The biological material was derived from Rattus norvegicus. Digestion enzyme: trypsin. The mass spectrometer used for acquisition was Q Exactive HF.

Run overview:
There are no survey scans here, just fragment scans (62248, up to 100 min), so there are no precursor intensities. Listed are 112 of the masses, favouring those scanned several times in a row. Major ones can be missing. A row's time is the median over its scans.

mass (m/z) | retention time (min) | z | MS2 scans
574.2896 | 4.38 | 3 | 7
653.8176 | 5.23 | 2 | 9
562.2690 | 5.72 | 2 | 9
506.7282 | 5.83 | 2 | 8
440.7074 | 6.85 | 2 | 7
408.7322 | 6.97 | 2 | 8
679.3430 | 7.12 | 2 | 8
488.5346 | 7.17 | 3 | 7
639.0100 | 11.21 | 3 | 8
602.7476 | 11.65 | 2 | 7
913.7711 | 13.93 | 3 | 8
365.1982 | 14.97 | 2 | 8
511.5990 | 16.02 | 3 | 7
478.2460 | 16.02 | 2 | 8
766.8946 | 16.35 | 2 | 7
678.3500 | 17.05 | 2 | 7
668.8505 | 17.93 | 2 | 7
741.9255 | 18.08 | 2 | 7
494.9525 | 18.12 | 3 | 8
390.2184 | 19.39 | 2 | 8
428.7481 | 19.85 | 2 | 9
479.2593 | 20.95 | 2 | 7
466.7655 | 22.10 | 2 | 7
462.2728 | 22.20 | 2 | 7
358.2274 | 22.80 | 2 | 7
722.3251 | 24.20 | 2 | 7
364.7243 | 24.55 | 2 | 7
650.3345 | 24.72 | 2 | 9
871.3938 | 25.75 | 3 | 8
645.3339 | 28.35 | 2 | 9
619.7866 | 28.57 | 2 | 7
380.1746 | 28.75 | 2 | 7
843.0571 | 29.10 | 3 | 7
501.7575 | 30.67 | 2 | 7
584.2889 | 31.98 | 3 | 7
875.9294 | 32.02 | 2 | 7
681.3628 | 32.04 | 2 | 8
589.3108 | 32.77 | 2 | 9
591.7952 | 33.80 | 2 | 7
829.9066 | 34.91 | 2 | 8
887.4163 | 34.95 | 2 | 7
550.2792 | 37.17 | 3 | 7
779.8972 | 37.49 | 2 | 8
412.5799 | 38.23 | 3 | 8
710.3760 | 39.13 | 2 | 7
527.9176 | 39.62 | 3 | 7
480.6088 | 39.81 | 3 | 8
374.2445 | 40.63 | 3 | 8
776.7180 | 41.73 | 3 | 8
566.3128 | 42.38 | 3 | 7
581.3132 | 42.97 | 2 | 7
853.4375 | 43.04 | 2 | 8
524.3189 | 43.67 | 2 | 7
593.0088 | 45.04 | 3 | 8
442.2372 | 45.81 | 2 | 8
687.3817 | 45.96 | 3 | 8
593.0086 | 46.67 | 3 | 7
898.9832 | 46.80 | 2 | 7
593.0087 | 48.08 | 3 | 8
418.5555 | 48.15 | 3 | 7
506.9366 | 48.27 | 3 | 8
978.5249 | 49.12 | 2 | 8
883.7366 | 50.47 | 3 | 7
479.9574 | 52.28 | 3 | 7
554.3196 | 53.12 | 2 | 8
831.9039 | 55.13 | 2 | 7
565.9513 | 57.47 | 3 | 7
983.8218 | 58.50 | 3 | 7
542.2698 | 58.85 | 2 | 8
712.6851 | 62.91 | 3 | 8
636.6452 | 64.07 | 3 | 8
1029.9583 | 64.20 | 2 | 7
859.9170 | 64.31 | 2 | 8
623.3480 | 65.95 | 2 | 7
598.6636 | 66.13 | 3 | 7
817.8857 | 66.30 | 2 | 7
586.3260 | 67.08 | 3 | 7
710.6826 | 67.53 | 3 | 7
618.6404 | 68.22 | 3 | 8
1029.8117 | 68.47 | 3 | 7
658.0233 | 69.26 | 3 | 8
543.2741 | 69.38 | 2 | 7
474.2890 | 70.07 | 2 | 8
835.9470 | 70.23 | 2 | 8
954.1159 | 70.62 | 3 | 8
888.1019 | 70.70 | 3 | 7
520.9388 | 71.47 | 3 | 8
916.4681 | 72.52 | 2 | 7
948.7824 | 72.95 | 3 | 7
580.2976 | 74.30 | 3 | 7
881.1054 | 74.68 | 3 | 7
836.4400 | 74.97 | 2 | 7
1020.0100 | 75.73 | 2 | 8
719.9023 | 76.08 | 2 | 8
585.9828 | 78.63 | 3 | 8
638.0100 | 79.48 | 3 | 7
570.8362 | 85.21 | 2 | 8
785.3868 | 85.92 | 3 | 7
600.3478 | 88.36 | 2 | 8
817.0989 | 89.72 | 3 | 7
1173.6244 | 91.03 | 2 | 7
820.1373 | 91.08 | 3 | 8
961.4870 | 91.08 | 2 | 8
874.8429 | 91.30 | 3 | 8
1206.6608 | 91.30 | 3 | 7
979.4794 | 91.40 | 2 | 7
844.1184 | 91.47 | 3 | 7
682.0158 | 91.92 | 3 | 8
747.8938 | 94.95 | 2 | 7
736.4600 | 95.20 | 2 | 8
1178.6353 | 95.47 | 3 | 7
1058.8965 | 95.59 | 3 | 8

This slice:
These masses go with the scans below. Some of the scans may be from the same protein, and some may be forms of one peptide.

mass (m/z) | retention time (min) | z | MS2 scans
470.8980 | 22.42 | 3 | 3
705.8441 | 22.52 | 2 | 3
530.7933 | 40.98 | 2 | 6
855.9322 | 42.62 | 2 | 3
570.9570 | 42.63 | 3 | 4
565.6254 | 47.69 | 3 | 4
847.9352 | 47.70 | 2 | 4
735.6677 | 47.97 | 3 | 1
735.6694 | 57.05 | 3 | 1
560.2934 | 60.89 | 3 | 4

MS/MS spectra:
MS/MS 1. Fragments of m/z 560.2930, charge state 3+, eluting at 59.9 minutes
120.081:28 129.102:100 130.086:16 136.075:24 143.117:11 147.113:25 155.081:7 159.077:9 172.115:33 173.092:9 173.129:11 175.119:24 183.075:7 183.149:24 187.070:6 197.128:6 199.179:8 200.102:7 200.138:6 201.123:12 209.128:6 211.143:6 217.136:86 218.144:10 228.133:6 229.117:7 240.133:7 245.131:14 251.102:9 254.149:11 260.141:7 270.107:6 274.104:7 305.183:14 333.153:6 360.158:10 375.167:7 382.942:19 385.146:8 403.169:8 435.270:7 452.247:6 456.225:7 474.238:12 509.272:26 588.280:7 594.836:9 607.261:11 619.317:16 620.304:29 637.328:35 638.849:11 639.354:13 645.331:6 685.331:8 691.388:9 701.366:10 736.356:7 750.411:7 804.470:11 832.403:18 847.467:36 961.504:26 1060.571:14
Fragment ions: {"147.113": "y1 +K", "305.183": "y3 +SA", "452.247": "y4 +F", "509.272": "y5 +G", "637.328": "y6 +Q", "750.411": "y7 +I", "847.467": "y8 +P", "961.504": "y9 +N", "1060.571": "y10 +V", "594.836": "y11^2 +K", "245.131": "b2 +ML", "360.158": "b3 +D", "832.403": "b7", "129.102": "y1-H2O", "130.086": "y1-NH3", "200.138": "y2-H2O", "201.123": "y2-NH3", "619.317": "y6-H2O", "620.304": "y6-NH3", "456.225": "b8-H2O^2", "217.136": "a2", "159.077": "internal SA", "183.149": "internal PI-CO", "211.143": "internal PI", "229.117": "internal LD", "260.141": "internal MK", "333.153": "internal QGF", "375.167": "internal DMK", "474.238": "internal DMKV", "120.081": "immonium F"}
Hits:
- MLDMKVNPIQGFSAK: 0.99

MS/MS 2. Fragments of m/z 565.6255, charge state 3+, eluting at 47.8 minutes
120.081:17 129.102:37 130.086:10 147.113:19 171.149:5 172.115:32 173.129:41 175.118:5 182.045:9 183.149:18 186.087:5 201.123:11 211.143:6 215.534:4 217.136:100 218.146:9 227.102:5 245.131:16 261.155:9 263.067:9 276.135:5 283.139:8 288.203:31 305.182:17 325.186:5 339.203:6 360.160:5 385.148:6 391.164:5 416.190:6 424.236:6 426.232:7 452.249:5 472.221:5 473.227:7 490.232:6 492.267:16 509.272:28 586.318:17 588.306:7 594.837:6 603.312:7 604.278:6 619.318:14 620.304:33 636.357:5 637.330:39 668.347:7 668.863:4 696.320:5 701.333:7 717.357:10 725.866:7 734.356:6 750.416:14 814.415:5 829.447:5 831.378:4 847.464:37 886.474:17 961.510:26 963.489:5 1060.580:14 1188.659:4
Relative to scan 1, the neutral mass is about 16.00 Da heavier. Recurring here: scan 1's y4, y5, y6, y7, y8, y9, y10 and y11^2.
Fragment ions: {"147.113": "y1 +K", "218.146": "y2 +A", "305.182": "y3 +S", "452.249": "y4 +F", "509.272": "y5 +G", "637.330": "y6 +Q", "750.416": "y7 +I", "847.464": "y8 +P", "424.236": "y8^2", "961.510": "y9 +N", "1060.580": "y10 +V", "1188.659": "y11 +K", "594.837": "y11^2", "668.347": "y12^2 +M(ox)", "725.866": "y13^2 +D", "245.131": "b2 +ML", "360.160": "b3 +D", "734.356": "b6 +M(ox)KV", "473.227": "b8^2 +NP", "129.102": "y1-H2O", "130.086": "y1-NH3", "201.123": "y2-NH3", "619.318": "y6-H2O", "620.304": "y6-NH3", "829.447": "y8-H2O", "586.318": "y11-NH3^2", "636.357": "y12-CH4SO^2", "717.357": "y13-NH3^2", "831.378": "b7-NH3", "416.190": "b7-NH3^2", "217.136": "a2", "183.149": "internal PI-CO", "186.087": "internal QG", "211.143": "internal PI", "263.067": "internal DM(ox)", "276.135": "internal M(ox)K", "325.186": "internal NPI", "339.203": "internal PIQ", "391.164": "internal DM(ox)K", "490.232": "internal DM(ox)KV", "120.081": "immonium F"}
Hits:
- MLDM(ox)KVNPIQGFSAK: 0.99

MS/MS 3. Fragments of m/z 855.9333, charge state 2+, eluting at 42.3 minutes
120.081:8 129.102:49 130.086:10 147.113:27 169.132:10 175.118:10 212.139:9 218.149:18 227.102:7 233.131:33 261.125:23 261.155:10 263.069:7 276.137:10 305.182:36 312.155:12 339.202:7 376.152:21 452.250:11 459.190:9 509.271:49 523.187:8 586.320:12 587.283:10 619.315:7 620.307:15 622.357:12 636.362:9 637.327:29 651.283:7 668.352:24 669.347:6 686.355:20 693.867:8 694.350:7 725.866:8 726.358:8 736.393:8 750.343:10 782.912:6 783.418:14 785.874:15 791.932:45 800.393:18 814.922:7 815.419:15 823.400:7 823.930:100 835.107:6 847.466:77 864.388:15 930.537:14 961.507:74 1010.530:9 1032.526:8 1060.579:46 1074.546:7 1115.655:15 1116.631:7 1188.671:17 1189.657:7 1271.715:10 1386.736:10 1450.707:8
Compared with scan 2, the neutral mass is about 16.00 Da heavier. Recurring here: that scan's y5, y6, y8, y9, y10, y11, y12^2 and y13^2. Shifted by that mass: scan 2's b2 to 261.125, b3 to 376.152, b6 to 750.343.
Fragment ions: {"147.113": "y1 +K", "218.149": "y2 +A", "305.182": "y3 +S", "452.250": "y4 +F", "509.271": "y5 +G", "637.327": "y6 +Q", "847.466": "y8 +PI", "961.507": "y9 +N", "1060.579": "y10 +V", "1188.671": "y11 +K", "668.352": "y12^2 +M(ox)", "725.866": "y13^2 +D", "261.125": "b2 +M(ox)L", "376.152": "b3 +D", "523.187": "b4 +M(ox)", "651.283": "b5 +K", "750.343": "b6 +V", "864.388": "b7 +N", "129.102": "y1-H2O", "130.086": "y1-NH3", "619.315": "y6-H2O", "620.307": "y6-NH3", "586.320": "y11-NH3^2", "1271.715": "y12-CH4SO", "1386.736": "y13-CH4SO", "693.867": "y13-CH4SO^2", "312.155": "b3-CH4SO", "459.190": "b4-CH4SO", "587.283": "b5-CH4SO", "686.355": "b6-CH4SO", "800.393": "b7-CH4SO", "1010.530": "b9-CH4SO", "233.131": "a2", "823.930": "precursor-CH4SO^2", "263.069": "internal DM(ox)", "276.137": "internal M(ox)K", "339.202": "internal PIQ", "120.081": "immonium F"}
Hits:
- M(ox)LDM(ox)KVNPIQGFSAK: 0.99

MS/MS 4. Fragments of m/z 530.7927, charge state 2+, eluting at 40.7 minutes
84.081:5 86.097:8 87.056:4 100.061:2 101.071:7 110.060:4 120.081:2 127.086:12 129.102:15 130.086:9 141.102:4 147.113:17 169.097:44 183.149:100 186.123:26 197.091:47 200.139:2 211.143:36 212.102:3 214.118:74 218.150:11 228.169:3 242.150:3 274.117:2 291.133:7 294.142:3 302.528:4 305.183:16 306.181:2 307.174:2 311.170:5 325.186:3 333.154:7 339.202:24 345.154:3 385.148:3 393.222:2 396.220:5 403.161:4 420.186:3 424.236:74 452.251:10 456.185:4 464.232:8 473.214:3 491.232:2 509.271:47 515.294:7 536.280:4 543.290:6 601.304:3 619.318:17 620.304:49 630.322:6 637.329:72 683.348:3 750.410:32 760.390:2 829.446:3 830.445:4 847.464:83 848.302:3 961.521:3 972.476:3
Relative to scan 1, this peptide measures about 618.29 Da lighter. Shared peaks include that scan's y1, y3, y4, y5, y6, y7 and y8. Shifted by that mass: that scan's b7 to 214.118 (b2 here).
Fragment ions: {"147.113": "y1 +K", "218.150": "y2 +A", "305.183": "y3 +S", "452.251": "y4 +F", "509.271": "y5 +G", "637.329": "y6 +Q", "750.410": "y7 +I", "847.464": "y8 +P", "424.236": "y8^2", "214.118": "b2 +VN", "311.170": "b3 +P", "129.102": "y1-H2O", "130.086": "y1-NH3", "200.139": "y2-H2O", "619.318": "y6-H2O", "620.304": "y6-NH3", "830.445": "y8-NH3", "197.091": "b2-NH3", "294.142": "b3-NH3", "186.123": "a2", "183.149": "internal PI-CO", "211.143": "internal PI", "212.102": "internal NP", "242.150": "internal IQ", "325.186": "internal NPI", "333.154": "internal QGF", "339.202": "internal PIQ", "396.220": "internal PIQG", "420.186": "internal QGFS", "543.290": "internal PIQGF", "630.322": "internal PIQGFS", "84.081": "immonium K-NH3", "86.097": "immonium L/I", "87.056": "immonium N", "101.071": "immonium Q", "120.081": "immonium F"}
Hits:
- VNPIQGFSAK: 0.99

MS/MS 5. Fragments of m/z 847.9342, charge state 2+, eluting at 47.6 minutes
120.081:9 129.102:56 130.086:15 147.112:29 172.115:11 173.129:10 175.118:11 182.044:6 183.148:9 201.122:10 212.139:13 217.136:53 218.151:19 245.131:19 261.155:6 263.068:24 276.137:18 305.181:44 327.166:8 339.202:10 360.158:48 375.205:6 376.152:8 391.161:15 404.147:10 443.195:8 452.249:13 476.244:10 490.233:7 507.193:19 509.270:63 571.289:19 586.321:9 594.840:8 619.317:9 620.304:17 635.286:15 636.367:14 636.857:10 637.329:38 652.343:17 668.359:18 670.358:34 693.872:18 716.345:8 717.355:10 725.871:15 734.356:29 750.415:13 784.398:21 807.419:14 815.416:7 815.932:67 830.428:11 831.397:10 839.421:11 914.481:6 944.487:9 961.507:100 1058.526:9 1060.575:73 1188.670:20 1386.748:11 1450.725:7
The same neutral mass as scan 2, in a different charge state and at about the same time. Recurring here: that scan's y6, y7, y9, y10, y11, y11^2, y12^2 and y13^2.
Fragment ions: {"147.112": "y1 +K", "218.151": "y2 +A", "305.181": "y3 +S", "452.249": "y4 +F", "509.270": "y5 +G", "637.329": "y6 +Q", "750.415": "y7 +I", "961.507": "y9 +NP", "1060.575": "y10 +V", "1188.670": "y11 +K", "594.840": "y11^2", "668.359": "y12^2 +M(ox)", "1450.725": "y13 +D", "725.871": "y13^2", "245.131": "b2 +ML", "360.158": "b3 +D", "507.193": "b4 +M(ox)", "635.286": "b5 +K", "734.356": "b6 +V", "1058.526": "b9 +NPI", "129.102": "y1-H2O", "130.086": "y1-NH3", "201.122": "y2-NH3", "619.317": "y6-H2O", "620.304": "y6-NH3", "944.487": "y9-NH3", "586.321": "y11-NH3^2", "693.872": "y13-CH4SO^2", "717.355": "y13-NH3^2", "443.195": "b4-CH4SO", "571.289": "b5-CH4SO", "670.358": "b6-CH4SO", "716.345": "b6-H2O", "784.398": "b7-CH4SO", "217.136": "a2", "815.932": "precursor-CH4SO^2", "839.421": "precursor-NH3^2", "263.068": "internal DM(ox)", "276.137": "internal M(ox)K", "339.202": "internal PIQ", "375.205": "internal M(ox)KV", "376.152": "internal LDM(ox)", "391.161": "internal DM(ox)K", "490.233": "internal DM(ox)KV", "120.081": "immonium F"}
Hits:
- MLDM(ox)KVNPIQGFSAK: 0.98

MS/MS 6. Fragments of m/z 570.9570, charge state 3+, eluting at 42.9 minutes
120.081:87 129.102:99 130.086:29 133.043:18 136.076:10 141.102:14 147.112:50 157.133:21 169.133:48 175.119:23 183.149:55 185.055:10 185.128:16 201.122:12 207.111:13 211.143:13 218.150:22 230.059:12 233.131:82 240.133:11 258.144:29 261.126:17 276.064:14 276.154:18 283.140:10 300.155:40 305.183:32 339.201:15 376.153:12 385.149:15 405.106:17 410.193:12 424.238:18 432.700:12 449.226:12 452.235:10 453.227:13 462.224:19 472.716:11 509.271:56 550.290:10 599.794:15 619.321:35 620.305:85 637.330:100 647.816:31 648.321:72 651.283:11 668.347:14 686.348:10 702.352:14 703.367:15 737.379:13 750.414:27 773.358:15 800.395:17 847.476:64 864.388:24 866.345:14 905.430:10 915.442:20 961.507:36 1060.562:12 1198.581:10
Same neutral mass as scan 3, in a different charge state. The peaks in common include that scan's b5, b7, y1, y2, y3, y5, y6 and y9.
Fragment ions: {"147.112": "y1 +K", "218.150": "y2 +A", "305.183": "y3 +S", "509.271": "y5 +GF", "637.330": "y6 +Q", "750.414": "y7 +I", "424.238": "y8^2 +P", "961.507": "y9 +N", "261.126": "b2 +M(ox)L", "376.153": "b3 +D", "651.283": "b5 +M(ox)K", "864.388": "b7 +VN", "432.700": "b7^2", "129.102": "y1-H2O", "130.086": "y1-NH3", "201.122": "y2-NH3", "619.321": "y6-H2O", "620.305": "y6-NH3", "686.348": "b6-CH4SO", "800.395": "b7-CH4SO", "472.716": "b8-NH3^2", "233.131": "a2", "183.149": "internal PI-CO", "211.143": "internal PI", "339.201": "internal PIQ", "120.081": "immonium F"}
Hits:
- M(ox)LDM(ox)KVNPIQGFSAK: 0.99

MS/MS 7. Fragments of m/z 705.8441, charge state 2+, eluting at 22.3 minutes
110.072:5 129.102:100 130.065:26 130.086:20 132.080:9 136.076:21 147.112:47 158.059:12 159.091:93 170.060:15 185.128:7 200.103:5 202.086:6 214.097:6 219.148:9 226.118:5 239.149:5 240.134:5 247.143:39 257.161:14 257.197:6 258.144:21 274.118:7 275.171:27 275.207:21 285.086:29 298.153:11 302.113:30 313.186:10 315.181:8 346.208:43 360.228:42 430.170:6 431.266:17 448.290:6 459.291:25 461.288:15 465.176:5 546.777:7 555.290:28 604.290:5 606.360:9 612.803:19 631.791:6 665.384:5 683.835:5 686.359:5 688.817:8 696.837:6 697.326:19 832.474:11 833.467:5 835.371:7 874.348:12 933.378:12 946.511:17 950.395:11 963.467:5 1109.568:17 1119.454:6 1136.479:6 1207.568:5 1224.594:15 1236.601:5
Fragment ions: {"147.112": "y1 +K", "275.207": "y2 +K", "461.288": "y3 +W", "832.474": "y6 +KNE", "946.511": "y7 +N", "1109.568": "y8 +Y", "555.290": "y8^2", "1224.594": "y9 +D", "612.803": "y9^2", "302.113": "b2 +WD", "465.176": "b3 +Y", "950.395": "b7", "1136.479": "b8 +W", "129.102": "y1-H2O", "130.086": "y1-NH3", "257.197": "y2-H2O", "686.359": "y5-H2O", "546.777": "y8-NH3^2", "1207.568": "y9-NH3", "604.290": "y9-NH3^2", "933.378": "b7-NH3", "1119.454": "b8-NH3", "274.118": "a2", "696.837": "precursor-H2O^2", "697.326": "precursor-NH3^2", "315.181": "internal WK", "430.170": "internal NEW", "136.076": "immonium Y", "159.091": "immonium W"}
Hits:
- WDYNKNEWKK: 0.99

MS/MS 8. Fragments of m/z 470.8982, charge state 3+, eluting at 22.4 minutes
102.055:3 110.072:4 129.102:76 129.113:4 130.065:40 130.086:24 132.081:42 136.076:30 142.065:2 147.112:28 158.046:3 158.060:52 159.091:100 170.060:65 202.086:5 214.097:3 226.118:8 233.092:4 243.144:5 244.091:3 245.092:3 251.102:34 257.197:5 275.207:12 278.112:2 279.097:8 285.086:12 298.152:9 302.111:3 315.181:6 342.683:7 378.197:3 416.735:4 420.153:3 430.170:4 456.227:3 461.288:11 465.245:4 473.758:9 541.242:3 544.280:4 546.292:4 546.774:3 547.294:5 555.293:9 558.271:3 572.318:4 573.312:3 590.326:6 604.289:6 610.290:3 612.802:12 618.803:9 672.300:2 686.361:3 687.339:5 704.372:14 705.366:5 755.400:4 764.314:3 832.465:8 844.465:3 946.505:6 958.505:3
Same neutral mass as scan 7, at another charge and at about the same time. The peaks in common include scan 7's b2, y1, y2, y3, y6, y7, y8^2 and y9^2.
Fragment ions: {"147.112": "y1 +K", "275.207": "y2 +K", "461.288": "y3 +W", "590.326": "y4 +E", "704.372": "y5 +N", "832.465": "y6 +K", "416.735": "y6^2", "946.505": "y7 +N", "473.758": "y7^2", "555.293": "y8^2 +Y", "612.802": "y9^2 +D", "302.111": "b2 +WD", "129.102": "y1-H2O", "130.086": "y1-NH3", "257.197": "y2-H2O", "572.318": "y4-H2O", "686.361": "y5-H2O", "687.339": "y5-NH3", "465.245": "y7-NH3^2", "546.774": "y8-NH3^2", "604.289": "y9-NH3^2", "430.170": "internal NEW", "102.055": "immonium E", "136.076": "immonium Y", "159.091": "immonium W"}
Hits:
- WDYNKNEWKK: 0.99

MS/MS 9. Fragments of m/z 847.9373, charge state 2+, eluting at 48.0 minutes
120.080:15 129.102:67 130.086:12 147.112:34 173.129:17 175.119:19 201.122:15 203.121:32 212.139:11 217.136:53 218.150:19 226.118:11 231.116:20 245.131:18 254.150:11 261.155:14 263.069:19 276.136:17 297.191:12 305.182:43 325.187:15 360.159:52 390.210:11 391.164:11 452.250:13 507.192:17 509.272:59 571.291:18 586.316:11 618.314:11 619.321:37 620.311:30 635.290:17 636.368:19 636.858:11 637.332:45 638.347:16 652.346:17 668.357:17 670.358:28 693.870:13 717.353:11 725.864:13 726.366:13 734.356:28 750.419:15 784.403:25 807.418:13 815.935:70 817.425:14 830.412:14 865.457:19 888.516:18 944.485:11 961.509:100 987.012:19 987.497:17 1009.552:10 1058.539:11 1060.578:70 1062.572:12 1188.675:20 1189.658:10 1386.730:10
Same neutral mass as scan 2, in a different charge state and at about the same time. Recurring here: that scan's y5, y6, y7, y9, y10, y11, y12^2 and y13^2.
Fragment ions: {"147.112": "y1 +K", "218.150": "y2 +A", "305.182": "y3 +S", "452.250": "y4 +F", "509.272": "y5 +G", "637.332": "y6 +Q", "750.419": "y7 +I", "961.509": "y9 +NP", "1060.578": "y10 +V", "1188.675": "y11 +K", "668.357": "y12^2 +M(ox)", "725.864": "y13^2 +D", "245.131": "b2 +ML", "360.159": "b3 +D", "507.192": "b4 +M(ox)", "635.290": "b5 +K", "734.356": "b6 +V", "1058.539": "b9 +NPI", "129.102": "y1-H2O", "130.086": "y1-NH3", "201.122": "y2-NH3", "619.321": "y6-H2O", "620.311": "y6-NH3", "944.485": "y9-NH3", "1386.730": "y13-CH4SO", "693.870": "y13-CH4SO^2", "717.353": "y13-NH3^2", "571.291": "b5-CH4SO", "670.358": "b6-CH4SO", "784.403": "b7-CH4SO", "217.136": "a2", "815.935": "precursor-CH4SO^2", "263.069": "internal DM(ox)", "276.136": "internal M(ox)K", "325.187": "internal NPI", "391.164": "internal DM(ox)K", "120.080": "immonium F", "726.366": "y13^2 isotope"}
Hits:
- MLDM(ox)KVNPIQGFSAK: 0.98

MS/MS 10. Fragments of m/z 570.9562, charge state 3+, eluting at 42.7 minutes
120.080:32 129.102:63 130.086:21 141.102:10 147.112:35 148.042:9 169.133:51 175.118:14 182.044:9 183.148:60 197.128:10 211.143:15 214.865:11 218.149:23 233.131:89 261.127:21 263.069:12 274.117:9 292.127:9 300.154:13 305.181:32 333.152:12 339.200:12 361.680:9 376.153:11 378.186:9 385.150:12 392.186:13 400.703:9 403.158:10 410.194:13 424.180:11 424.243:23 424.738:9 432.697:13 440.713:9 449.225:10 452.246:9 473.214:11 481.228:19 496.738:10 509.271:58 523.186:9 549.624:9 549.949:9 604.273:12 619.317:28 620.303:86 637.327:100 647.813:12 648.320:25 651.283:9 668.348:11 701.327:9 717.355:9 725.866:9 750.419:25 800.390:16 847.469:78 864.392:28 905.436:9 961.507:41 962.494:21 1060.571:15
Same precursor as scan 6 and at about the same time. Recurring here: scan 6's y1, y2, y3, y5, y6, y7, y8^2 and y9.
Fragment ions: {"147.112": "y1 +K", "218.149": "y2 +A", "305.181": "y3 +S", "452.246": "y4 +F", "509.271": "y5 +G", "637.327": "y6 +Q", "750.419": "y7 +I", "847.469": "y8 +P", "424.243": "y8^2", "961.507": "y9 +N", "1060.571": "y10 +V", "668.348": "y12^2 +M(ox)K", "725.866": "y13^2 +D", "261.127": "b2 +M(ox)L", "376.153": "b3 +D", "523.186": "b4 +M(ox)", "651.283": "b5 +K", "864.392": "b7 +VN", "432.697": "b7^2", "481.228": "b8^2 +P", "129.102": "y1-H2O", "130.086": "y1-NH3", "619.317": "y6-H2O", "620.303": "y6-NH3", "717.355": "y13-NH3^2", "197.128": "b2-CH4SO", "800.390": "b7-CH4SO", "424.180": "b7-NH3^2", "233.131": "a2", "549.624": "precursor-CH4SO^3", "183.148": "internal PI-CO", "211.143": "internal PI", "263.069": "internal DM(ox)", "274.117": "internal GFS-H2O", "292.127": "internal GFS", "333.152": "internal QGF", "339.200": "internal PIQ", "120.080": "immonium F"}
Hits:
- M(ox)LDM(ox)KVNPIQGFSAK: 0.99

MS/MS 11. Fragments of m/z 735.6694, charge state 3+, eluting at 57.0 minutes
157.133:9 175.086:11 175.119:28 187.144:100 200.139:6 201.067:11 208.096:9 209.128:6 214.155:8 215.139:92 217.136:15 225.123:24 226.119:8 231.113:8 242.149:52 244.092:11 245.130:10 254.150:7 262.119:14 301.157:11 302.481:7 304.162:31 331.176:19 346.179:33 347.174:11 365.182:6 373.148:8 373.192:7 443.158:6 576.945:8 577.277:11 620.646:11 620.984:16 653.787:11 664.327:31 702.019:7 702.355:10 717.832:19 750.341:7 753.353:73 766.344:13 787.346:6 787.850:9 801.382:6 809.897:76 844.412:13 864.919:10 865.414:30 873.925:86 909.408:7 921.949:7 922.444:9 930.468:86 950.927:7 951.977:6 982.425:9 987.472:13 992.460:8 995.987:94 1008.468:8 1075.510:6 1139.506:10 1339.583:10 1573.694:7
Fragment ions: {"365.182": "y2 +W(diox)K", "766.344": "y6", "1008.468": "y8 +NK", "1139.506": "y9 +M", "1339.583": "y11 +AE", "1573.694": "y13 +SF", "787.346": "y13^2", "982.425": "y16^2 +FNE", "242.149": "b2 +IQ", "225.123": "b2-NH3", "214.155": "a2", "787.850": "y13^2 isotope"}
Hits:
- IQFNESFAEMNKGTNEW(diox)K: 0.40

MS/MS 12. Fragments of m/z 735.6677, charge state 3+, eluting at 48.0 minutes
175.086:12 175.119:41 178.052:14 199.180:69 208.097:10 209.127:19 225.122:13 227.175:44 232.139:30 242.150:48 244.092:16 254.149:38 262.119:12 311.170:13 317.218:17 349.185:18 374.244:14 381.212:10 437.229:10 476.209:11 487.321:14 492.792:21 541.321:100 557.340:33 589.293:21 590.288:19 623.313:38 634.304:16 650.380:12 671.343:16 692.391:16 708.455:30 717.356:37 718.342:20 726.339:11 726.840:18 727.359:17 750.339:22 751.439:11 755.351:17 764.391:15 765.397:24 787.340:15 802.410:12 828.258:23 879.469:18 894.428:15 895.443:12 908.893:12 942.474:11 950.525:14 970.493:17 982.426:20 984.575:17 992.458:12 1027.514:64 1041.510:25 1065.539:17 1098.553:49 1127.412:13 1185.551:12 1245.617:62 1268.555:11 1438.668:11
Fragment ions: {"349.185": "y2 +W(ox)K", "750.339": "y6", "1268.555": "y10", "908.893": "y15^2", "982.426": "y16^2 +F", "242.150": "b2 +IQ", "225.122": "b2-NH3"}
Hits:
- IQFNESFAEM(ox)NKGTNEW(ox)K: 0.40

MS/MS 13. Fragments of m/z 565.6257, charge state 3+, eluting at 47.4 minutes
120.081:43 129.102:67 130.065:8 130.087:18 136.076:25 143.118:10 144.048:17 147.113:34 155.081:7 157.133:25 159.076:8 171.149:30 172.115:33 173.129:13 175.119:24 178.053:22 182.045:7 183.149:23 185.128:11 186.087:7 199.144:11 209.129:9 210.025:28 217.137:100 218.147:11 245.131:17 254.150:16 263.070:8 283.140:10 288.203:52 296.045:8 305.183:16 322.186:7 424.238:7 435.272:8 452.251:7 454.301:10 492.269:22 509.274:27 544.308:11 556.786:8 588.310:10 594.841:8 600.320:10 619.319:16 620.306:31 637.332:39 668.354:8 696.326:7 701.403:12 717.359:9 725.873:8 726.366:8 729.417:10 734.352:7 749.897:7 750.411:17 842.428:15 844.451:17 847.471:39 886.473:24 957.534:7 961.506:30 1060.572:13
Same precursor as scan 2 and at about the same time. The peaks in common include scan 2's y7, y8, y8^2, y9, y10, y11^2, y12^2 and y13^2.
Fragment ions: {"147.113": "y1 +K", "218.147": "y2 +A", "305.183": "y3 +S", "452.251": "y4 +F", "509.274": "y5 +G", "637.332": "y6 +Q", "750.411": "y7 +I", "847.471": "y8 +P", "424.238": "y8^2", "961.506": "y9 +N", "1060.572": "y10 +V", "594.841": "y11^2 +K", "668.354": "y12^2 +M(ox)", "725.873": "y13^2 +D", "245.131": "b2 +ML", "734.352": "b6", "129.102": "y1-H2O", "130.087": "y1-NH3", "619.319": "y6-H2O", "620.306": "y6-NH3", "717.359": "y13-NH3^2", "217.137": "a2", "159.076": "internal SA", "186.087": "internal QG", "263.070": "internal DM(ox)", "120.081": "immonium F"}
Hits:
- MLDM(ox)KVNPIQGFSAK: 0.99

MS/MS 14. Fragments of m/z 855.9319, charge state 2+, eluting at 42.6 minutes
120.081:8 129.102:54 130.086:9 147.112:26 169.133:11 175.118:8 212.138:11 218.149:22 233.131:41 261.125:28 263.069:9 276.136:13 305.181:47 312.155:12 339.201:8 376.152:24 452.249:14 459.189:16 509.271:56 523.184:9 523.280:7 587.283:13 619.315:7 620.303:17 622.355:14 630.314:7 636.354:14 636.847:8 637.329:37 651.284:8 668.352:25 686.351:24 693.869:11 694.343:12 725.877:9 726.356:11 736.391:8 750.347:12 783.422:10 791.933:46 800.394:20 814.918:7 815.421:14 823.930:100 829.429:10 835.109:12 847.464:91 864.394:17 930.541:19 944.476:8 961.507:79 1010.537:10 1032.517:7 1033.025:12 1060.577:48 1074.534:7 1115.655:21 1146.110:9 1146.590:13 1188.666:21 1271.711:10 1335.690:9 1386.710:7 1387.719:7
The same neutral mass as scan 6, in a different charge state and at about the same time. Recurring here: that scan's b5, b7, y1, y2, y3, y5, y6 and y9.
Fragment ions: {"147.112": "y1 +K", "218.149": "y2 +A", "305.181": "y3 +S", "452.249": "y4 +F", "509.271": "y5 +G", "637.329": "y6 +Q", "847.464": "y8 +PI", "961.507": "y9 +N", "1060.577": "y10 +V", "1188.666": "y11 +K", "1335.690": "y12 +M(ox)", "668.352": "y12^2", "725.877": "y13^2 +D", "261.125": "b2 +M(ox)L", "376.152": "b3 +D", "523.184": "b4 +M(ox)", "651.284": "b5 +K", "750.347": "b6 +V", "864.394": "b7 +N", "1074.534": "b9 +PI", "630.314": "b11^2 +QG", "129.102": "y1-H2O", "130.086": "y1-NH3", "619.315": "y6-H2O", "620.303": "y6-NH3", "944.476": "y9-NH3", "1271.711": "y12-CH4SO", "636.354": "y12-CH4SO^2", "693.869": "y13-CH4SO^2", "312.155": "b3-CH4SO", "459.189": "b4-CH4SO", "587.283": "b5-CH4SO", "686.351": "b6-CH4SO", "800.394": "b7-CH4SO", "1010.537": "b9-CH4SO", "233.131": "a2", "823.930": "precursor-CH4SO^2", "263.069": "internal DM(ox)", "276.136": "internal M(ox)K", "339.201": "internal PIQ", "120.081": "immonium F"}
Hits:
- M(ox)LDM(ox)KVNPIQGFSAK: 0.99

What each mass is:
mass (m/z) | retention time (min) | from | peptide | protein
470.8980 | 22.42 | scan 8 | WDYNKNEWKK | Cox4i1
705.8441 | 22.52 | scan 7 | WDYNKNEWKK | Cox4i1
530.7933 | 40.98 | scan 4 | VNPIQGFSAK | Cox4i1
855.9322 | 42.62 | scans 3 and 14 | M(ox)LDM(ox)KVNPIQGFSAK | Cox4i1
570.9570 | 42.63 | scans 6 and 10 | M(ox)LDM(ox)KVNPIQGFSAK | Cox4i1
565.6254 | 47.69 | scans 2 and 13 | MLDM(ox)KVNPIQGFSAK | Cox4i1
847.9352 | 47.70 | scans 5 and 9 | MLDM(ox)KVNPIQGFSAK | Cox4i1
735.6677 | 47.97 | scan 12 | IQFNESFAEM(ox)NKGTNEW(ox)K (only a guess) | Cox4i1, if the peptide is right
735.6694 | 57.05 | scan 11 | IQFNESFAEMNKGTNEW(diox)K (only a guess) | Cox4i1, if the peptide is right
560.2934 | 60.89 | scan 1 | MLDMKVNPIQGFSAK | Cox4i1

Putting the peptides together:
- Scans 1, 2, 3, 4, 5, 6, 7, 8, 9, 10, 13 and 14: 3 peptides of Cytochrome c oxidase subunit 4 isoform 1, mitochondrial (Cox4i1, P10888). These scans cover residues 145-169 of its 169 residues. Scans 11 and 12 may belong here too.